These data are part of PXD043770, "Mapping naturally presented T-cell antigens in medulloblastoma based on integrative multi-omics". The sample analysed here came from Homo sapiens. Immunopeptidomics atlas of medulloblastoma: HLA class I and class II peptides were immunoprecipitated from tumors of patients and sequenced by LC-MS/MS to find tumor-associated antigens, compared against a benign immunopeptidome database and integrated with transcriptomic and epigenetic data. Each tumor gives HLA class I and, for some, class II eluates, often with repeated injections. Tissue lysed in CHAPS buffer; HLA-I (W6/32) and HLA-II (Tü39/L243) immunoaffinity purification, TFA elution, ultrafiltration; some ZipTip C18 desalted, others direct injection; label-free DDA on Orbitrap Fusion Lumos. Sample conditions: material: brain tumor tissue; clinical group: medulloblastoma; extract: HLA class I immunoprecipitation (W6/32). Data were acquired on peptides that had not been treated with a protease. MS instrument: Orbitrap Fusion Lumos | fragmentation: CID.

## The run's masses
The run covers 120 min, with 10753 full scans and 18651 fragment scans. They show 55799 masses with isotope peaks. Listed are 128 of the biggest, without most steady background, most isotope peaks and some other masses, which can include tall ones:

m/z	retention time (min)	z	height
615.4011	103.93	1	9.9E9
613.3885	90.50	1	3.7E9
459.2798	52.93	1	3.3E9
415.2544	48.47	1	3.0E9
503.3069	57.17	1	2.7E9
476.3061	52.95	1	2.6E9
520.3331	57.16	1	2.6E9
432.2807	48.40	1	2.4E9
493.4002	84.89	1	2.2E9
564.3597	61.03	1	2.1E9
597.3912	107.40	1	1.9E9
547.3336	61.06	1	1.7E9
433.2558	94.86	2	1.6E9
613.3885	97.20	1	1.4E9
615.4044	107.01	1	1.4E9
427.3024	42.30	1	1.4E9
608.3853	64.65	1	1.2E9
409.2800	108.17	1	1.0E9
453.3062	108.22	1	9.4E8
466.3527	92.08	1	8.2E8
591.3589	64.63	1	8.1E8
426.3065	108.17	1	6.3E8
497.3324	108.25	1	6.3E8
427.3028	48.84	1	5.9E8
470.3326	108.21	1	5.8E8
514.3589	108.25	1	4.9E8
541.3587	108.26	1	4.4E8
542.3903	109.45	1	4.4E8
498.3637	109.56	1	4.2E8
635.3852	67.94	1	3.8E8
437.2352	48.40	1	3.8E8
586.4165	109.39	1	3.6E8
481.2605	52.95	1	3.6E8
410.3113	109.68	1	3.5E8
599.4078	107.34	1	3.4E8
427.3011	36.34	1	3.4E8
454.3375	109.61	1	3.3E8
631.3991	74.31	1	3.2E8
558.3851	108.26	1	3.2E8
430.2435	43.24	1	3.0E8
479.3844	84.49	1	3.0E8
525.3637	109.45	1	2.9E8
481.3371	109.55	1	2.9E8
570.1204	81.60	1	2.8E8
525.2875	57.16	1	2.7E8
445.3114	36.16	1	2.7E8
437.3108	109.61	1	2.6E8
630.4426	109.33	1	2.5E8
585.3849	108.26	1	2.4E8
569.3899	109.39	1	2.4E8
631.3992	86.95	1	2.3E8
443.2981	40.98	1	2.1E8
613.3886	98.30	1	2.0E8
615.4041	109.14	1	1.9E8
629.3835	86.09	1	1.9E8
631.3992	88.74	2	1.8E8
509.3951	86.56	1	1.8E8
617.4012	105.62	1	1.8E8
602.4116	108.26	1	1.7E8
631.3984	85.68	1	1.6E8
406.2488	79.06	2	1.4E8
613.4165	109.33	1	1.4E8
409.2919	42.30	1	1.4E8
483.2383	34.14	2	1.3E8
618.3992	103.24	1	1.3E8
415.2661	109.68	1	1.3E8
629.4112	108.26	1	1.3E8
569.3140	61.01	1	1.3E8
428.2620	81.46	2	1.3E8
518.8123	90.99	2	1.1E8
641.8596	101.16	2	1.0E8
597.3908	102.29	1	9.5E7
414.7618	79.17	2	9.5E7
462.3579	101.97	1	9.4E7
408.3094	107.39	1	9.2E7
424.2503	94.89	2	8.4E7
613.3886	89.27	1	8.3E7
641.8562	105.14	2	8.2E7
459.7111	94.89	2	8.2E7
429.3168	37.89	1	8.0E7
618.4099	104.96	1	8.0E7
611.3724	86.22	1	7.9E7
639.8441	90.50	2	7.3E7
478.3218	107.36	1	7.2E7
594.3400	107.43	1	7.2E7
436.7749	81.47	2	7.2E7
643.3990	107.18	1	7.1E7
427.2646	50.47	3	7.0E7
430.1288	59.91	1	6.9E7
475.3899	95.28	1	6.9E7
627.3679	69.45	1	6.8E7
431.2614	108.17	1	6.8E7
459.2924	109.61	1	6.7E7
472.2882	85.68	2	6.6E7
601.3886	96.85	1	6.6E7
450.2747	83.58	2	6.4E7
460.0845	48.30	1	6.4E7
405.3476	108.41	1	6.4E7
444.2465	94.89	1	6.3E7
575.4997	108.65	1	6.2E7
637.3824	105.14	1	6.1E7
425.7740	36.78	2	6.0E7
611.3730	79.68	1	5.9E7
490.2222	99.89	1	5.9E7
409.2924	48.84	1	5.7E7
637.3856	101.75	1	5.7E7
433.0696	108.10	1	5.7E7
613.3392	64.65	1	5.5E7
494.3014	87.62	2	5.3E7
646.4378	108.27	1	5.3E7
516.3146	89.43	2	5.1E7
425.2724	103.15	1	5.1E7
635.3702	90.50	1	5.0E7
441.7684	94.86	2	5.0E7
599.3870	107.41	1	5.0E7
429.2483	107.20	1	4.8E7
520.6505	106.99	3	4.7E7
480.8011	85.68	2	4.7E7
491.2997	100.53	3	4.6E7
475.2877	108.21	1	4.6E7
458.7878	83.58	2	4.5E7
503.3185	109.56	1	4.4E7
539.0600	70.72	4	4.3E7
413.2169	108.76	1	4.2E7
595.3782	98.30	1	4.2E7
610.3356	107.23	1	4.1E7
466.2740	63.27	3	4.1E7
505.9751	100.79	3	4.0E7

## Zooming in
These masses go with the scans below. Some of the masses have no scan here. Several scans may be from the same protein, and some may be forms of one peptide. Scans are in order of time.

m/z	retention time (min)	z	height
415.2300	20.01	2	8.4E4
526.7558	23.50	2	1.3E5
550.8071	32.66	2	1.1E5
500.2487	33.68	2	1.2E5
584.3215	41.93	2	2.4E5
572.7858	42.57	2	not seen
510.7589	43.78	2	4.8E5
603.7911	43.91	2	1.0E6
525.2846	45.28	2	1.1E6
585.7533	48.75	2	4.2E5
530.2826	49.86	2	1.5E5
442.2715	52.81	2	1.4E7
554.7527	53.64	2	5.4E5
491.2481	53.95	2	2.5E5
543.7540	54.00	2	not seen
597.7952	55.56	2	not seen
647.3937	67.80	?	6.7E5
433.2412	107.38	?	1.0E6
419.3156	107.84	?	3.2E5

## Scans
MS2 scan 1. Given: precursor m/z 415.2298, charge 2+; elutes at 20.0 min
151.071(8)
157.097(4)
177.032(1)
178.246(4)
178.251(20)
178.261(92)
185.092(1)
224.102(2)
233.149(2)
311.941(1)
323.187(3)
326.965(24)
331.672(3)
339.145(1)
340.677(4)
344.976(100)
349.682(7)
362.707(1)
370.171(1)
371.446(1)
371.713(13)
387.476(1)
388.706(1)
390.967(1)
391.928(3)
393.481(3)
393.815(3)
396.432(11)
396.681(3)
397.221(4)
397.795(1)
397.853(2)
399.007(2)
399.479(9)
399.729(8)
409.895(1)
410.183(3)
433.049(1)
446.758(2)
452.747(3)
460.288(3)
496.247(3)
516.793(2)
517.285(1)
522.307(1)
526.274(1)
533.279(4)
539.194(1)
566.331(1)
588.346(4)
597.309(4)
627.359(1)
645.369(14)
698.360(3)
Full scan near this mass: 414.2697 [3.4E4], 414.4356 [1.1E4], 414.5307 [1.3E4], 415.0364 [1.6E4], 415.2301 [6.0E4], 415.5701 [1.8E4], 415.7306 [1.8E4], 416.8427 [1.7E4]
Plausible peptides:
- SPGQRATL 0.99
Peak annotations:
157.097  a2
185.092  b2
224.102  b3-H2O
233.149  y2
323.187  y6^2+
340.677  b7-H2O^2+
349.682  b7^2+
362.707  y7-H2O^2+
370.171  b4
371.713  y7^2+
460.288  y4
526.274  b5
588.346  y5
597.309  b6
627.359  y6-H2O
645.369  y6
698.360  b7

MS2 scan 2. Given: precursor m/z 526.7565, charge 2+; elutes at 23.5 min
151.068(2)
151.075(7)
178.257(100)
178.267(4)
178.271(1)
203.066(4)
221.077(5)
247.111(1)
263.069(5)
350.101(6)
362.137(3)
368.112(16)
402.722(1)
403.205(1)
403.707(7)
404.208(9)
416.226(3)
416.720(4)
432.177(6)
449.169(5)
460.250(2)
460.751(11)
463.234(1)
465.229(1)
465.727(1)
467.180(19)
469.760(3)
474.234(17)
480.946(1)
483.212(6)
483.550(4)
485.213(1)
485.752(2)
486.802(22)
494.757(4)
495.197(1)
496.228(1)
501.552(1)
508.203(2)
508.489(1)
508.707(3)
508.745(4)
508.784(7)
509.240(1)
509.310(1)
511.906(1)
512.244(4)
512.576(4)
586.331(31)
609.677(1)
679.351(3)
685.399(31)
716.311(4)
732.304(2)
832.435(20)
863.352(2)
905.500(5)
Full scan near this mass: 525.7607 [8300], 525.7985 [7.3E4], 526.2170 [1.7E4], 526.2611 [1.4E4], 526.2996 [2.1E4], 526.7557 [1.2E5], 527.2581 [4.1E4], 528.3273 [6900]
Plausible peptides:
- GRTTGIVM(+15.99)DS 0.95
Peak annotations:
203.066  y2-H2O
221.077  y2
350.101  y3-H2O
362.137  internal-VM(+15.99)D
368.112  y3
416.226  b4
416.720  b8^2+
449.169  y4-H2O
465.229  b9-H2O^2+
467.180  y4
474.234  b9^2+
494.757  precursor-CH4SO^2+
586.331  b6
685.399  b7
832.435  b8

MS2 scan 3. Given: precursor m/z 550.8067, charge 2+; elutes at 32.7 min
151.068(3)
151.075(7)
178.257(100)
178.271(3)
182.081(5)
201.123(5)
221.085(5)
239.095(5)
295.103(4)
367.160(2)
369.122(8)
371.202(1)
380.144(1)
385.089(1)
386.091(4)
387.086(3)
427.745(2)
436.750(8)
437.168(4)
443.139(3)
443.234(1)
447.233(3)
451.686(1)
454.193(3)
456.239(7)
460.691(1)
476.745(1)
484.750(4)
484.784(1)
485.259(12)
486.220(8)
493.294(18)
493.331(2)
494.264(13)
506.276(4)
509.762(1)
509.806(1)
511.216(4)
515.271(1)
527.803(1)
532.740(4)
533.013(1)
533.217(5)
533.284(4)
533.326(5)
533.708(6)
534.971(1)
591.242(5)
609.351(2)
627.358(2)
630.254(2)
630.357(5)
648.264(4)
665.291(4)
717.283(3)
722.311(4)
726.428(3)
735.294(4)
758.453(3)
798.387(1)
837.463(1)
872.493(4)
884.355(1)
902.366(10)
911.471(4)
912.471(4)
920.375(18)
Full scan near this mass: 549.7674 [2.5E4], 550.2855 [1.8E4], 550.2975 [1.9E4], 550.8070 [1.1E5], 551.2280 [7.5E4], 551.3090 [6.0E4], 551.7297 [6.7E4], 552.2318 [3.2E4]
Plausible peptides:
- DLNKRVQDL 0.99
Peak annotations:
201.123  a2
427.745  b7^2+
436.750  y7^2+
476.745  b8-NH3^2+
484.784  y8-NH3^2+
485.259  b8^2+
493.294  y8^2+
609.351  b5-H2O
627.358  b5
630.357  y5
726.428  b6
758.453  y6
837.463  b7-NH3
872.493  y7
Probably mixed in: YTDGPGGSGQY/2 at m/z 551.23, with y1 182.081, y3 367.160, b3 380.144, b4 437.168, y4 454.193, y5 511.216, b6 591.242, b7 648.264, y7 665.291, y8 722.311, b8 735.294, b10 920.375

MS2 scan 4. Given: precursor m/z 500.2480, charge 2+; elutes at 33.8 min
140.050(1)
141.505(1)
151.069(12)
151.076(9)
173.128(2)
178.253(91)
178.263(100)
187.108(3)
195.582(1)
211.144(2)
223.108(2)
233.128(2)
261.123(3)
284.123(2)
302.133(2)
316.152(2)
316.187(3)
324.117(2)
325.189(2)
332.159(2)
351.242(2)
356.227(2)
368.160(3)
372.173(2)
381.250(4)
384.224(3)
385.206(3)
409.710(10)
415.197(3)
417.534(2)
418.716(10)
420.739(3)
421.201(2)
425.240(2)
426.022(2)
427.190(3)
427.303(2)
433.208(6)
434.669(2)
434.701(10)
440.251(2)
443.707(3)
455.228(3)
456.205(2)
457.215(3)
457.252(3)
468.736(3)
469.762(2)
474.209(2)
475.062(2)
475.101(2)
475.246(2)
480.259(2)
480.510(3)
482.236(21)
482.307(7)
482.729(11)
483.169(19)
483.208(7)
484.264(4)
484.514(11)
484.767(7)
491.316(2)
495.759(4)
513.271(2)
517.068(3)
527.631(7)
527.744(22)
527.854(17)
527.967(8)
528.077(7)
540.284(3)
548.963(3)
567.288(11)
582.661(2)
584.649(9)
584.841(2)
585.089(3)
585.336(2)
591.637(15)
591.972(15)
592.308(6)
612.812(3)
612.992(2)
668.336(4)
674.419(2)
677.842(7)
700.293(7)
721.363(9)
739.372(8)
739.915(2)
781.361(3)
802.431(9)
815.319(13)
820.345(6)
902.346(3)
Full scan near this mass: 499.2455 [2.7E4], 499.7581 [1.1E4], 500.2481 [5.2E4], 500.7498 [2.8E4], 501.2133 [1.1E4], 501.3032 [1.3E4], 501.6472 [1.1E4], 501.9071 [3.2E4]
Plausible peptides:
- YPATPNHSL 0.90
Peak annotations:
233.128  a2
261.123  b2
332.159  b3
409.710  y8-H2O^2+
415.197  b4-H2O
418.716  y8^2+
433.208  b4
434.701  b8^2+
567.288  y5
668.336  y6
721.363  y7-H2O
739.372  y7
781.361  b7

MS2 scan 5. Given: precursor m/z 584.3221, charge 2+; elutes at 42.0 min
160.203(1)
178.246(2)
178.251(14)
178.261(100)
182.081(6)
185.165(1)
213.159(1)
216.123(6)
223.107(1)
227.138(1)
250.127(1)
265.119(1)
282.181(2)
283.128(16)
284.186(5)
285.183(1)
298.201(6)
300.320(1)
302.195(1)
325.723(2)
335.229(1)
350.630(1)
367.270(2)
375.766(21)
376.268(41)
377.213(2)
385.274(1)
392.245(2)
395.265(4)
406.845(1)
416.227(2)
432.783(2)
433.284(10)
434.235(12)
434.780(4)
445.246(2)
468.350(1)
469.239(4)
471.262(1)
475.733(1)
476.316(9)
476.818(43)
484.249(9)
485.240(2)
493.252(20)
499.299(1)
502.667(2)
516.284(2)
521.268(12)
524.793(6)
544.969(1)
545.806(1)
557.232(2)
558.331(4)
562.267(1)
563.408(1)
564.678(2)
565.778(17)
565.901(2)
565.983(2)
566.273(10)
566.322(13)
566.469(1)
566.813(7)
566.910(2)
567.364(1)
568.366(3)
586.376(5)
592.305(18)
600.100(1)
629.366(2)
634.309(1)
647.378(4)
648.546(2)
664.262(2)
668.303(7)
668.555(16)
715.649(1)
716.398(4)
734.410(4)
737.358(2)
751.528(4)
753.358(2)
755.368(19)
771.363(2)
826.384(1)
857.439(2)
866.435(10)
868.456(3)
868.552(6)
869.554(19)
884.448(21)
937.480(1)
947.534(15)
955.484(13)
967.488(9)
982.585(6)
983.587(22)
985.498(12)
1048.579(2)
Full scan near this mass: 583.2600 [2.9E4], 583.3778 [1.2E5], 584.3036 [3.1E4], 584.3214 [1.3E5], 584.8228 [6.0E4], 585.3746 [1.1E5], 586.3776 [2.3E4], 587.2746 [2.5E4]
Plausible peptides:
- VLSLYASGRTT 0.99
Peak annotations:
185.165  a2
213.159  b2
282.181  b3-H2O
377.213  y3
395.265  b4-H2O
416.227  y4-H2O
434.235  y4
469.239  y9-H2O^2+
516.284  b10-NH3^2+
521.268  y5
524.793  b10^2+
558.331  b5-H2O
592.305  y6
629.366  b6-H2O
647.378  b6
716.398  b7-H2O
734.410  b7
737.358  y7-H2O
755.368  y7
868.456  y8
937.480  y9-H2O
947.534  b9
955.484  y9
1048.579  b10

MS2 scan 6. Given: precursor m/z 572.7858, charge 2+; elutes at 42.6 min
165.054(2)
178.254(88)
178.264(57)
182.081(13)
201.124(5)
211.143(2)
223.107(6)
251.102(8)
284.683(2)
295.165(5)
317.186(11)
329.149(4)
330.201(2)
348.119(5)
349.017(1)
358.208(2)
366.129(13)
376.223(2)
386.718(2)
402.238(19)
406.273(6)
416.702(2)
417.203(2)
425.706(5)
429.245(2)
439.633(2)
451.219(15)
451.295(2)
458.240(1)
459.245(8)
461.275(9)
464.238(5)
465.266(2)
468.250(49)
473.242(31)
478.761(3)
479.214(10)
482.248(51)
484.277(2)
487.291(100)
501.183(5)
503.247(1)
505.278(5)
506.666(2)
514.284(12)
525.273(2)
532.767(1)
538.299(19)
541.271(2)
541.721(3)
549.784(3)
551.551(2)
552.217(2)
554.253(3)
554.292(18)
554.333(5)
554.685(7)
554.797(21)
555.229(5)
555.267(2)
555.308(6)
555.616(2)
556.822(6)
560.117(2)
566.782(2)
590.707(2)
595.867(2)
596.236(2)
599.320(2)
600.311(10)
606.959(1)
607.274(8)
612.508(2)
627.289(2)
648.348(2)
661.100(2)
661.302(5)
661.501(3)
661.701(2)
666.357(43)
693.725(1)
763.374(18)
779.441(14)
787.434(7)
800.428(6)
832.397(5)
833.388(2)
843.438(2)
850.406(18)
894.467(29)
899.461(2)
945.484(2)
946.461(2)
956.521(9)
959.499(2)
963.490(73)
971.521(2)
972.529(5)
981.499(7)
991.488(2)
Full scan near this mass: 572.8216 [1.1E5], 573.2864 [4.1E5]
Plausible peptides:
- YSDIQRSLY 0.99
Peak annotations:
182.081  y1
223.107  a2
251.102  b2
295.165  y2
348.119  b3-H2O
366.129  b3
416.702  b7-H2O^2+
417.203  b7-H2O^2+ isotope
425.706  b7^2+
451.219  a4
473.242  b8-H2O^2+
479.214  b4
482.248  b8^2+
538.299  y4
607.274  b5
648.348  y5-H2O
666.357  y5
763.374  b6
779.441  y6
832.397  b7-H2O
850.406  b7
894.467  y7
945.484  b8-H2O
946.461  b8-NH3
963.490  b8
981.499  y8

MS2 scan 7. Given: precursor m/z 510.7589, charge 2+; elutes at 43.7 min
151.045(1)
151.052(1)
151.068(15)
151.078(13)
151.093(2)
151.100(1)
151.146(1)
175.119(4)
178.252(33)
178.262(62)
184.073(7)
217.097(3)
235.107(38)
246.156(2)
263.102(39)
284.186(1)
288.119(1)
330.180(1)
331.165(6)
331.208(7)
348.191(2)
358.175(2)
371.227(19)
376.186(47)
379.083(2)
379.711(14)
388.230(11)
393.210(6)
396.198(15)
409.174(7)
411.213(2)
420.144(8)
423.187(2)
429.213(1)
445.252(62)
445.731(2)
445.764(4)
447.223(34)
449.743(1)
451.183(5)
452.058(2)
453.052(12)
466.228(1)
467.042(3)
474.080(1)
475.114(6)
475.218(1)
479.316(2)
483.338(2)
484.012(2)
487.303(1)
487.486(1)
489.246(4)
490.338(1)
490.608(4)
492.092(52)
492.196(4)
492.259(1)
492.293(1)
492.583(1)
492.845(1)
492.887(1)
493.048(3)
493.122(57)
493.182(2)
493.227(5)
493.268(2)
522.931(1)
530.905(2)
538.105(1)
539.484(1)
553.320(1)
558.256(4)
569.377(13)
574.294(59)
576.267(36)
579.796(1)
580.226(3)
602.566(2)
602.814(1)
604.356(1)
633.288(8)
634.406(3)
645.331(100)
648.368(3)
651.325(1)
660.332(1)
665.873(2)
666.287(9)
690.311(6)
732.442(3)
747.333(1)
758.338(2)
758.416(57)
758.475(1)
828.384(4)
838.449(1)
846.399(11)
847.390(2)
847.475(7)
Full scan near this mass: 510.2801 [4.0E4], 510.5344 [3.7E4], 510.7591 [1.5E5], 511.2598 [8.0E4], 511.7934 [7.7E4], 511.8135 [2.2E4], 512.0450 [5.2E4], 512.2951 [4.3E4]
Plausible peptides:
- DFLAEGGGVR 0.99
Peak annotations:
175.119  y1
235.107  a2
263.102  b2
331.208  y3
348.191  a3
358.175  b3-H2O
376.186  b3
379.711  y8^2+
388.230  y4
429.213  b4-H2O
445.252  y5
447.223  b4
558.256  b5-H2O
574.294  y6
576.267  b5
633.288  b6
645.331  y7
690.311  b7
747.333  b8
758.416  y8
828.384  b9-H2O
846.399  b9
Probably mixed in: ATDYPLIAR/2 at m/z 510.28, with y2 246.156, b3 288.119, b4 451.183, y5 569.377, y6 732.442

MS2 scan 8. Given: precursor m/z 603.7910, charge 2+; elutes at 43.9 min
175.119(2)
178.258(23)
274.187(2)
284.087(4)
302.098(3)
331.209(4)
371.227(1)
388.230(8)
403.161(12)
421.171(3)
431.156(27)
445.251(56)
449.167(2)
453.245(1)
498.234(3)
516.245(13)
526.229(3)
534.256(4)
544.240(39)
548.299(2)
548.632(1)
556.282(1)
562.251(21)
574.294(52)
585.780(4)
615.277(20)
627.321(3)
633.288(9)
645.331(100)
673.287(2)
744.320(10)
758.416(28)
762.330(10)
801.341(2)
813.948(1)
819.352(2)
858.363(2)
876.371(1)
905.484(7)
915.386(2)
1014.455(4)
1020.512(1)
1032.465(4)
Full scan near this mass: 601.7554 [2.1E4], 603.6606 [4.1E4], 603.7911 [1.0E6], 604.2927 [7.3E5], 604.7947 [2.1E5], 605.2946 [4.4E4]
Compared with scan 7, this peptide measures about 186.06 Da heavier. Recurring here: scan 7's y1, y3, y4, y5, y6, y7 and y8. Shifted by that mass: scan 7's b2 to 449.167 (b4 here), b3 to 562.251 (b5 here), b4 to 633.288 (b6 here), b5 to 762.330 (b7 here), b6 to 819.352 (b8 here).
Plausible peptides:
- EGDFLAEGGGVR 0.99
Peak annotations:
175.119  y1
274.187  y2
284.087  b3-H2O
302.098  b3
331.209  y3
388.230  y4
421.171  a4
431.156  b4-H2O
445.251  y5
449.167  b4
453.245  y9^2+
534.256  a5
544.240  b5-H2O
556.282  y6-H2O
562.251  b5
574.294  y6
615.277  b6-H2O
627.321  y7-H2O
633.288  b6
645.331  y7
744.320  b7-H2O
758.416  y8
762.330  b7
801.341  b8-H2O
819.352  b8
858.363  b9-H2O
876.371  b9
905.484  y9
915.386  b10-H2O
1014.455  b11-H2O
1020.512  y10
1032.465  b11

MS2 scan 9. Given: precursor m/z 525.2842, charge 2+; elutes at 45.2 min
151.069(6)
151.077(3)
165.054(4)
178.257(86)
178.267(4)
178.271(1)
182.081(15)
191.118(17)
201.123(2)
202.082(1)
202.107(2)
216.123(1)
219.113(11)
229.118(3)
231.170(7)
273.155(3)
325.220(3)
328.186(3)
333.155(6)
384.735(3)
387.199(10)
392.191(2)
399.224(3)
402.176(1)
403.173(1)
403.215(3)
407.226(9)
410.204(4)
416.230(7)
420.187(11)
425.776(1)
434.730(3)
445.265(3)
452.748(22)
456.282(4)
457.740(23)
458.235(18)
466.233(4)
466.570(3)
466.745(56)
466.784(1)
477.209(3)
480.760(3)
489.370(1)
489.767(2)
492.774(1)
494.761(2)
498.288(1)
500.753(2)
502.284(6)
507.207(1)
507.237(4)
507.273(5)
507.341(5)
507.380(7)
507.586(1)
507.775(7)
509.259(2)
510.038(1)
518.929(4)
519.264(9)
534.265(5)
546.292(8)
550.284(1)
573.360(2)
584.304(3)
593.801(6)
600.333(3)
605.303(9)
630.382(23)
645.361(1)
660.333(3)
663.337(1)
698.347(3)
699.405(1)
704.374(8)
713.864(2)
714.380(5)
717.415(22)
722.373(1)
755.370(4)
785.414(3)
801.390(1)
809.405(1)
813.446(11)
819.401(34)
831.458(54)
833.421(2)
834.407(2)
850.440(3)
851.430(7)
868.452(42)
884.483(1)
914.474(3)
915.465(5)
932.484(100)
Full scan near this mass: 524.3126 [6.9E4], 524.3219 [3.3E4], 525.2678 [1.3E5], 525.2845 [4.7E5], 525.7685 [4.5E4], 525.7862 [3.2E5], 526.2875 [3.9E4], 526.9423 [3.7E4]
Plausible peptides:
- AFNSGKVDIV 0.99
Peak annotations:
191.118  a2
201.123  internal-DI-CO
202.082  internal-NS
219.113  b2
229.118  internal-DI
231.170  y2
273.155  internal-SGK
328.186  y3-H2O
333.155  b3
387.199  internal-NSGK
392.191  a4
402.176  b4-H2O
407.226  y8-H2O^2+
410.204  b8^2+
416.230  y8^2+
420.187  b4
445.265  y4
456.282  internal-KVDI
457.740  b9-H2O^2+
458.235  b9-NH3^2+
466.745  b9^2+
477.209  b5
480.760  y9-H2O^2+
489.767  y9^2+
573.360  y5
605.303  b6
630.382  y6
699.405  y7-H2O
704.374  b7
717.415  y7
801.390  b8-H2O
813.446  y8-H2O
819.401  b8
831.458  y8
914.474  b9-H2O
915.465  b9-NH3
932.484  b9

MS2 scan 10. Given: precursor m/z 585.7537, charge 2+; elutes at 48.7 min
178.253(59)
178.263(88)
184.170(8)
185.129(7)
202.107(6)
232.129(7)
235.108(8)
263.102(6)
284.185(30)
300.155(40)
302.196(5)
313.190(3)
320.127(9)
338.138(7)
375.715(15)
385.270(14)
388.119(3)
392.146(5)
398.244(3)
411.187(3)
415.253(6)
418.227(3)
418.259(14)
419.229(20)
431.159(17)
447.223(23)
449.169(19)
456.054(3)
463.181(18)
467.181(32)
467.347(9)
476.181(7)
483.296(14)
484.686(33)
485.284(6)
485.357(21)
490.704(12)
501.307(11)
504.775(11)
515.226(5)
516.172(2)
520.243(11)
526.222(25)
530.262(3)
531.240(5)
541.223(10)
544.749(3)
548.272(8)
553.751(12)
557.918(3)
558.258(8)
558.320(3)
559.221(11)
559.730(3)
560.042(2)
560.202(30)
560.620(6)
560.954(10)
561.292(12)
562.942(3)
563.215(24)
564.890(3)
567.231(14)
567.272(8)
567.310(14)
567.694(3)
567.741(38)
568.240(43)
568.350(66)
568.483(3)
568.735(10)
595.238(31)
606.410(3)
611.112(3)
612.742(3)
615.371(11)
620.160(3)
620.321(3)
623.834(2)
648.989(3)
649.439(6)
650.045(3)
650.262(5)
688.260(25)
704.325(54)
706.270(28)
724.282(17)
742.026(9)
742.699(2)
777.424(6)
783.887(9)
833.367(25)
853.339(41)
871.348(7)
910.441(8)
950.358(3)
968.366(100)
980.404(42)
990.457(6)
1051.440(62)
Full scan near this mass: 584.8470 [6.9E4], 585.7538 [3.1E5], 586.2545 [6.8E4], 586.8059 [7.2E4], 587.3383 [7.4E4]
Plausible peptides:
- ALDFEQEM(+15.99)AT 0.99
Peak annotations:
185.129  b2
300.155  b3
320.127  y3-H2O
338.138  y3
392.146  internal-DFE
419.229  a4
447.223  b4
449.169  y4-H2O
467.181  y4
476.181  internal-QEM(+15.99)A
531.240  y5-CH4SO
553.751  precursor-CH4SO^2+
558.258  b5-H2O
595.238  y5
704.325  b6
706.270  y6-H2O
724.282  y6
833.367  b7
853.339  y7-H2O
871.348  y7
968.366  y8-H2O
980.404  b8
1051.440  b9

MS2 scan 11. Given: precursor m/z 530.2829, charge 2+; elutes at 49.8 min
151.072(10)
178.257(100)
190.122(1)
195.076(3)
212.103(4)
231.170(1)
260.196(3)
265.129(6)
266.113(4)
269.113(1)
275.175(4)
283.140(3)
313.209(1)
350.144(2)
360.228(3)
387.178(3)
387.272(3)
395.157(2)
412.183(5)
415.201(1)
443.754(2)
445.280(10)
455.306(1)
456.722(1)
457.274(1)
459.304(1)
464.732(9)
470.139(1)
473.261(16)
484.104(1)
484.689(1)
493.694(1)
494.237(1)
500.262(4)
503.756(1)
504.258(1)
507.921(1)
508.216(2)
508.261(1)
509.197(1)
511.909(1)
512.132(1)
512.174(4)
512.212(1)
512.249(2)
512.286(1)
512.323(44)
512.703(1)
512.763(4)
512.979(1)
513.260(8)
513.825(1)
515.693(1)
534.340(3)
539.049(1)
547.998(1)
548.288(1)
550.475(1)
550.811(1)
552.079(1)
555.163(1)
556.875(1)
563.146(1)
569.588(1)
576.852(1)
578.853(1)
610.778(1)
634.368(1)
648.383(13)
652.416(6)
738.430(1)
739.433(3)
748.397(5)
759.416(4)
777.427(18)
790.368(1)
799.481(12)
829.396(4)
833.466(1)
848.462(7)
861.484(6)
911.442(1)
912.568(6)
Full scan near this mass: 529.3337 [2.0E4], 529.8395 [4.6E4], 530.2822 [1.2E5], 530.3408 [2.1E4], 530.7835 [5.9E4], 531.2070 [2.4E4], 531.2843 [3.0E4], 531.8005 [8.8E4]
Plausible peptides:
- NPAENFRVL 0.99
Peak annotations:
195.076  b2-NH3
212.103  b2
231.170  y2
265.129  b3-H2O
266.113  b3-NH3
283.140  b3
387.272  y3
395.157  b4-NH3
412.183  b4
415.201  b7^2+
464.732  b8^2+
473.261  y8^2+
508.216  b5-H2O
509.197  b5-NH3
534.340  y4
648.383  y5
759.416  y6-H2O
777.427  y6
829.396  b7
848.462  y7
911.442  b8-NH3

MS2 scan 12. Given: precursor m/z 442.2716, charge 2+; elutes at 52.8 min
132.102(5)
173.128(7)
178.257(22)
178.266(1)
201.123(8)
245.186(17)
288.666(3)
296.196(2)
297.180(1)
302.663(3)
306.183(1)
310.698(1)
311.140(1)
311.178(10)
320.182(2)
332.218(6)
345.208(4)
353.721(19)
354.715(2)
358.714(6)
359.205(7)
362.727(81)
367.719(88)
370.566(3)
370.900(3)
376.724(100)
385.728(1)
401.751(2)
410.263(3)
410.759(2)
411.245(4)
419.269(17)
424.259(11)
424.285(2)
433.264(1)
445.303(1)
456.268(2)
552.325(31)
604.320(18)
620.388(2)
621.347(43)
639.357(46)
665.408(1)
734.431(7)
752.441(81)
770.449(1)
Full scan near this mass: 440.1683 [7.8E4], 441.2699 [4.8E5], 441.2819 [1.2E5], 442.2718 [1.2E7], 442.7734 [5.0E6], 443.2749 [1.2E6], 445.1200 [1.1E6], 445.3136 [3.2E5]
Plausible peptides:
- GPRGALSLL 0.75
- RPGQLSLL 0.15
Peak annotations, taking the likeliest candidate:
132.102  y1
173.128  internal-LS-CO
201.123  internal-LS
245.186  y2
320.182  b7^2+
332.218  y3
367.719  b8-H2O^2+
376.724  b8^2+
433.264  precursor-H2O^2+
445.303  y4
552.325  b6
621.347  b7-H2O
639.357  b7
734.431  b8-H2O
752.441  b8

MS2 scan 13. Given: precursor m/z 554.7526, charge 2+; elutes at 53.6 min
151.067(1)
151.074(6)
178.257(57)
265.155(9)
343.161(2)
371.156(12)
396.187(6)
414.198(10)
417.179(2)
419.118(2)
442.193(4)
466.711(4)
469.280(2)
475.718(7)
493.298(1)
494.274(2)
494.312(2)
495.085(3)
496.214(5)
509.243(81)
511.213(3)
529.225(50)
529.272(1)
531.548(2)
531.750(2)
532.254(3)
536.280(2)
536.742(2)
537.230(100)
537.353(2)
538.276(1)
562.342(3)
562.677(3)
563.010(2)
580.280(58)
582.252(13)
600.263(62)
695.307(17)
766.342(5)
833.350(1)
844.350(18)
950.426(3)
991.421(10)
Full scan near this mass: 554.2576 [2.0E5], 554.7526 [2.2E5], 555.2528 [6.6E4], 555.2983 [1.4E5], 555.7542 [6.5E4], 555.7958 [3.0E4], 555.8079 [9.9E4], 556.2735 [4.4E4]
Plausible peptides:
- SAPSADAPM(+15.99)FV 0.99
Peak annotations:
265.155  y2
343.161  b4
371.156  internal-PSAD
396.187  b5-H2O
414.198  b5
442.193  internal-PSADA
509.243  y4
511.213  b6-H2O
529.225  b6
580.280  y5
582.252  b7-H2O
600.263  b7
695.307  y6
766.342  y7
844.350  b9
950.426  y9
991.421  b10

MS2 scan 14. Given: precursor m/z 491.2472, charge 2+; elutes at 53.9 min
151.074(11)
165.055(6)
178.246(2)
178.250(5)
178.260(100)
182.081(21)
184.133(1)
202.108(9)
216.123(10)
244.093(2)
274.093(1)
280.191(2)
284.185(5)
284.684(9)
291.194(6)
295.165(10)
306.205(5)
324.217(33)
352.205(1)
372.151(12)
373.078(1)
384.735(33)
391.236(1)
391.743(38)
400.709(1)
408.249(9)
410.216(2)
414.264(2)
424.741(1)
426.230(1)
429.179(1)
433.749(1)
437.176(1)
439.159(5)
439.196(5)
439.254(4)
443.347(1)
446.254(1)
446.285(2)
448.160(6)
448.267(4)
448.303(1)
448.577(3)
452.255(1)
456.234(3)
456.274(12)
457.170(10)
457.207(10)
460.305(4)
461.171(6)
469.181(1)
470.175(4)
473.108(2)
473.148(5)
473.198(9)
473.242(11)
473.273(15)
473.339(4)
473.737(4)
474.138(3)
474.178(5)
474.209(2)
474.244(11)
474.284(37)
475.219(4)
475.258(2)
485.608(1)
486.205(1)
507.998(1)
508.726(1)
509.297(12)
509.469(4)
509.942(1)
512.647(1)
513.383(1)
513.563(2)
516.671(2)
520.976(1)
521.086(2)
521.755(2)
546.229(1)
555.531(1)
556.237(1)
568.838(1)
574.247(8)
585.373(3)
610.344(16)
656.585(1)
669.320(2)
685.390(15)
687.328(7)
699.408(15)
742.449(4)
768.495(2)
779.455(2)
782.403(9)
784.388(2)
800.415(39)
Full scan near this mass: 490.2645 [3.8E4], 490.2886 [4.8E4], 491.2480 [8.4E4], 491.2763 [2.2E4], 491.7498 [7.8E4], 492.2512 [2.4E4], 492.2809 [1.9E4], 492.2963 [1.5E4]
Plausible peptides:
- GADQTTLLY 0.99
Peak annotations:
182.081  y1
244.093  b3
295.165  y2
372.151  b4
408.249  y3
473.198  b5
509.297  y4
556.237  b6-H2O
574.247  b6
610.344  y5
669.320  b7-H2O
687.328  b7
782.403  b8-H2O
800.415  b8

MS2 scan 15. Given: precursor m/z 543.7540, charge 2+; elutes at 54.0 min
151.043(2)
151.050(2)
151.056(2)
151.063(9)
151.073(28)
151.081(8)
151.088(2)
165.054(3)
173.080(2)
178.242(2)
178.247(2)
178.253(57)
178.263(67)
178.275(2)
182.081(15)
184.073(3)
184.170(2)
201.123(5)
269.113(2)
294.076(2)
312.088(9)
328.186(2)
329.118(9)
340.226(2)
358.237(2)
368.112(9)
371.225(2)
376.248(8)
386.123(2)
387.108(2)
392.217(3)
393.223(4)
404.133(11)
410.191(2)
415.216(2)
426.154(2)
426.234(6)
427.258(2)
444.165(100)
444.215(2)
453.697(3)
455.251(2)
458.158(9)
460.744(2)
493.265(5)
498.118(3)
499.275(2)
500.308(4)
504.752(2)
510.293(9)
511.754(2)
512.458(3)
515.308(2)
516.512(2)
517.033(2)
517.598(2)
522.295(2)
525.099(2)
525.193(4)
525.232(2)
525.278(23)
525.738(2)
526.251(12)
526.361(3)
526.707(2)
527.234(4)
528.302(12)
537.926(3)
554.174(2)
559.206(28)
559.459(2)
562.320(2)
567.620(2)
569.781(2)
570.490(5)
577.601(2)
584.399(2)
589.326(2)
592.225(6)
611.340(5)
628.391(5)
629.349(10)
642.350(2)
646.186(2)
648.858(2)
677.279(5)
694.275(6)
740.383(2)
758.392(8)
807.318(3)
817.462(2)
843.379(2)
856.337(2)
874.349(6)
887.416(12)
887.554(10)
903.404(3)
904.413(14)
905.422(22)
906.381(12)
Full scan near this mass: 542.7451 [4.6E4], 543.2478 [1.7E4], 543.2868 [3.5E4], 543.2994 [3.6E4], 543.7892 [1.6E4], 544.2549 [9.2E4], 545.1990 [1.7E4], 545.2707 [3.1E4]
Plausible peptides:
- IVDSLTEM(+15.99)Y 0.99
Peak annotations:
182.081  y1
328.186  b3
329.118  y2
415.216  b4
458.158  y3
500.308  a5
510.293  b5-H2O
511.754  precursor-CH4SO^2+
528.302  b5
559.206  y4
611.340  b6-H2O
629.349  b6
740.383  b7-H2O
758.392  b7
856.337  y7-H2O
874.349  y7
887.416  b8-H2O
905.422  b8
Probably mixed in: PSEYDTPLY/2 at m/z 542.75, with y3 392.217, y4 493.265, b5 592.225, b8 903.404

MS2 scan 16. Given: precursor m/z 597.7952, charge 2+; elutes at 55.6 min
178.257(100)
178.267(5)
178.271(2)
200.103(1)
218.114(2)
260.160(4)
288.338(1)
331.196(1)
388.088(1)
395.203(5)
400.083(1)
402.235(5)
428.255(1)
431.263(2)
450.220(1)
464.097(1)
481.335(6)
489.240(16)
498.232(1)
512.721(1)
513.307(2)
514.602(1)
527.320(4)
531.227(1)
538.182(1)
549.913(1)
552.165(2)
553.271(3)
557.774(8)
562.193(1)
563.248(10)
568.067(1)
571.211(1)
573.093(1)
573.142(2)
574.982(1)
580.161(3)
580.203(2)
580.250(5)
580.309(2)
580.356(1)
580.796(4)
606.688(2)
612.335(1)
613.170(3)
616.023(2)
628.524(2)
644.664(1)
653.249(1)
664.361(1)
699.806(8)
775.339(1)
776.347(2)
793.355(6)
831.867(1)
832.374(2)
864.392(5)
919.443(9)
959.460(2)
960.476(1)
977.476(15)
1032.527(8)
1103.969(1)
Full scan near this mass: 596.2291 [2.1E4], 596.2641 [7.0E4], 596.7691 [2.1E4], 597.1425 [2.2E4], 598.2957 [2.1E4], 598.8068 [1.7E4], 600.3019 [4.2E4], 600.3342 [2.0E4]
Plausible peptides:
- NTPAM(+15.99)YVAIQA 0.90
Peak annotations:
200.103  y2-H2O
218.114  y2
331.196  y3
402.235  y4
531.227  b5
664.361  y6
775.339  b7-H2O
793.355  b7
864.392  b8
959.460  b9-H2O
977.476  b9

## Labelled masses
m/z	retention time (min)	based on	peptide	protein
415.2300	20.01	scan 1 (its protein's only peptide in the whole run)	SPGQRATL	FOXS1 (rests on one peptide)
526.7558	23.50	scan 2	GRTTGIVM(+15.99)DS	ACTB (or a close relative)
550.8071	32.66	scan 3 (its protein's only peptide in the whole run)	DLNKRVQDL	TXLNA (rests on one peptide)
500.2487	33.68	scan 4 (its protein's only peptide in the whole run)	YPATPNHSL	WASF3 (rests on one peptide)
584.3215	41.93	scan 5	VLSLYASGRTT	ACTB (or a close relative)
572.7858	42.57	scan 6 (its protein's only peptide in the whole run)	YSDIQRSLY	PDGFRA (rests on one peptide)
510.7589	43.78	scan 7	DFLAEGGGVR	FGA
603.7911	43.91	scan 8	EGDFLAEGGGVR	FGA
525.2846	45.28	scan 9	AFNSGKVDIV	GAPDH
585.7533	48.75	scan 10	ALDFEQEM(+15.99)AT	ACTB (or a close relative)
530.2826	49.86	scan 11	NPAENFRVL	XRCC5
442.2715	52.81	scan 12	GPRGALSLL (uncertain)	-
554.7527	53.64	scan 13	SAPSADAPM(+15.99)FV	GAPDH
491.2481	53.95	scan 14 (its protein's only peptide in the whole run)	GADQTTLLY	FRYL (rests on one peptide)
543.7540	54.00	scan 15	IVDSLTEM(+15.99)Y	USP9X
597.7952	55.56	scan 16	NTPAM(+15.99)YVAIQA	ACTB (or a close relative)
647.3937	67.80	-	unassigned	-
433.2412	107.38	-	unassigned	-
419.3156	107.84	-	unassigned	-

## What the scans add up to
- Scans 2, 5, 10 and 16: 4 peptides of Actin, cytoplasmic 1 (ACTB, P60709). These scans cover residues 128-155 and 220-229 of its 375 residues. Each could also come from a close relative.
- Scans 7 and 8: 2 peptides of Fibrinogen alpha chain (FGA, P02671). These scans cover residues 24-35 of its 866 residues.
- Scans 9 and 13: 2 peptides of Glyceraldehyde-3-phosphate dehydrogenase (GAPDH, P04406). These scans cover residues 22-31 and 122-132 of its 335 residues.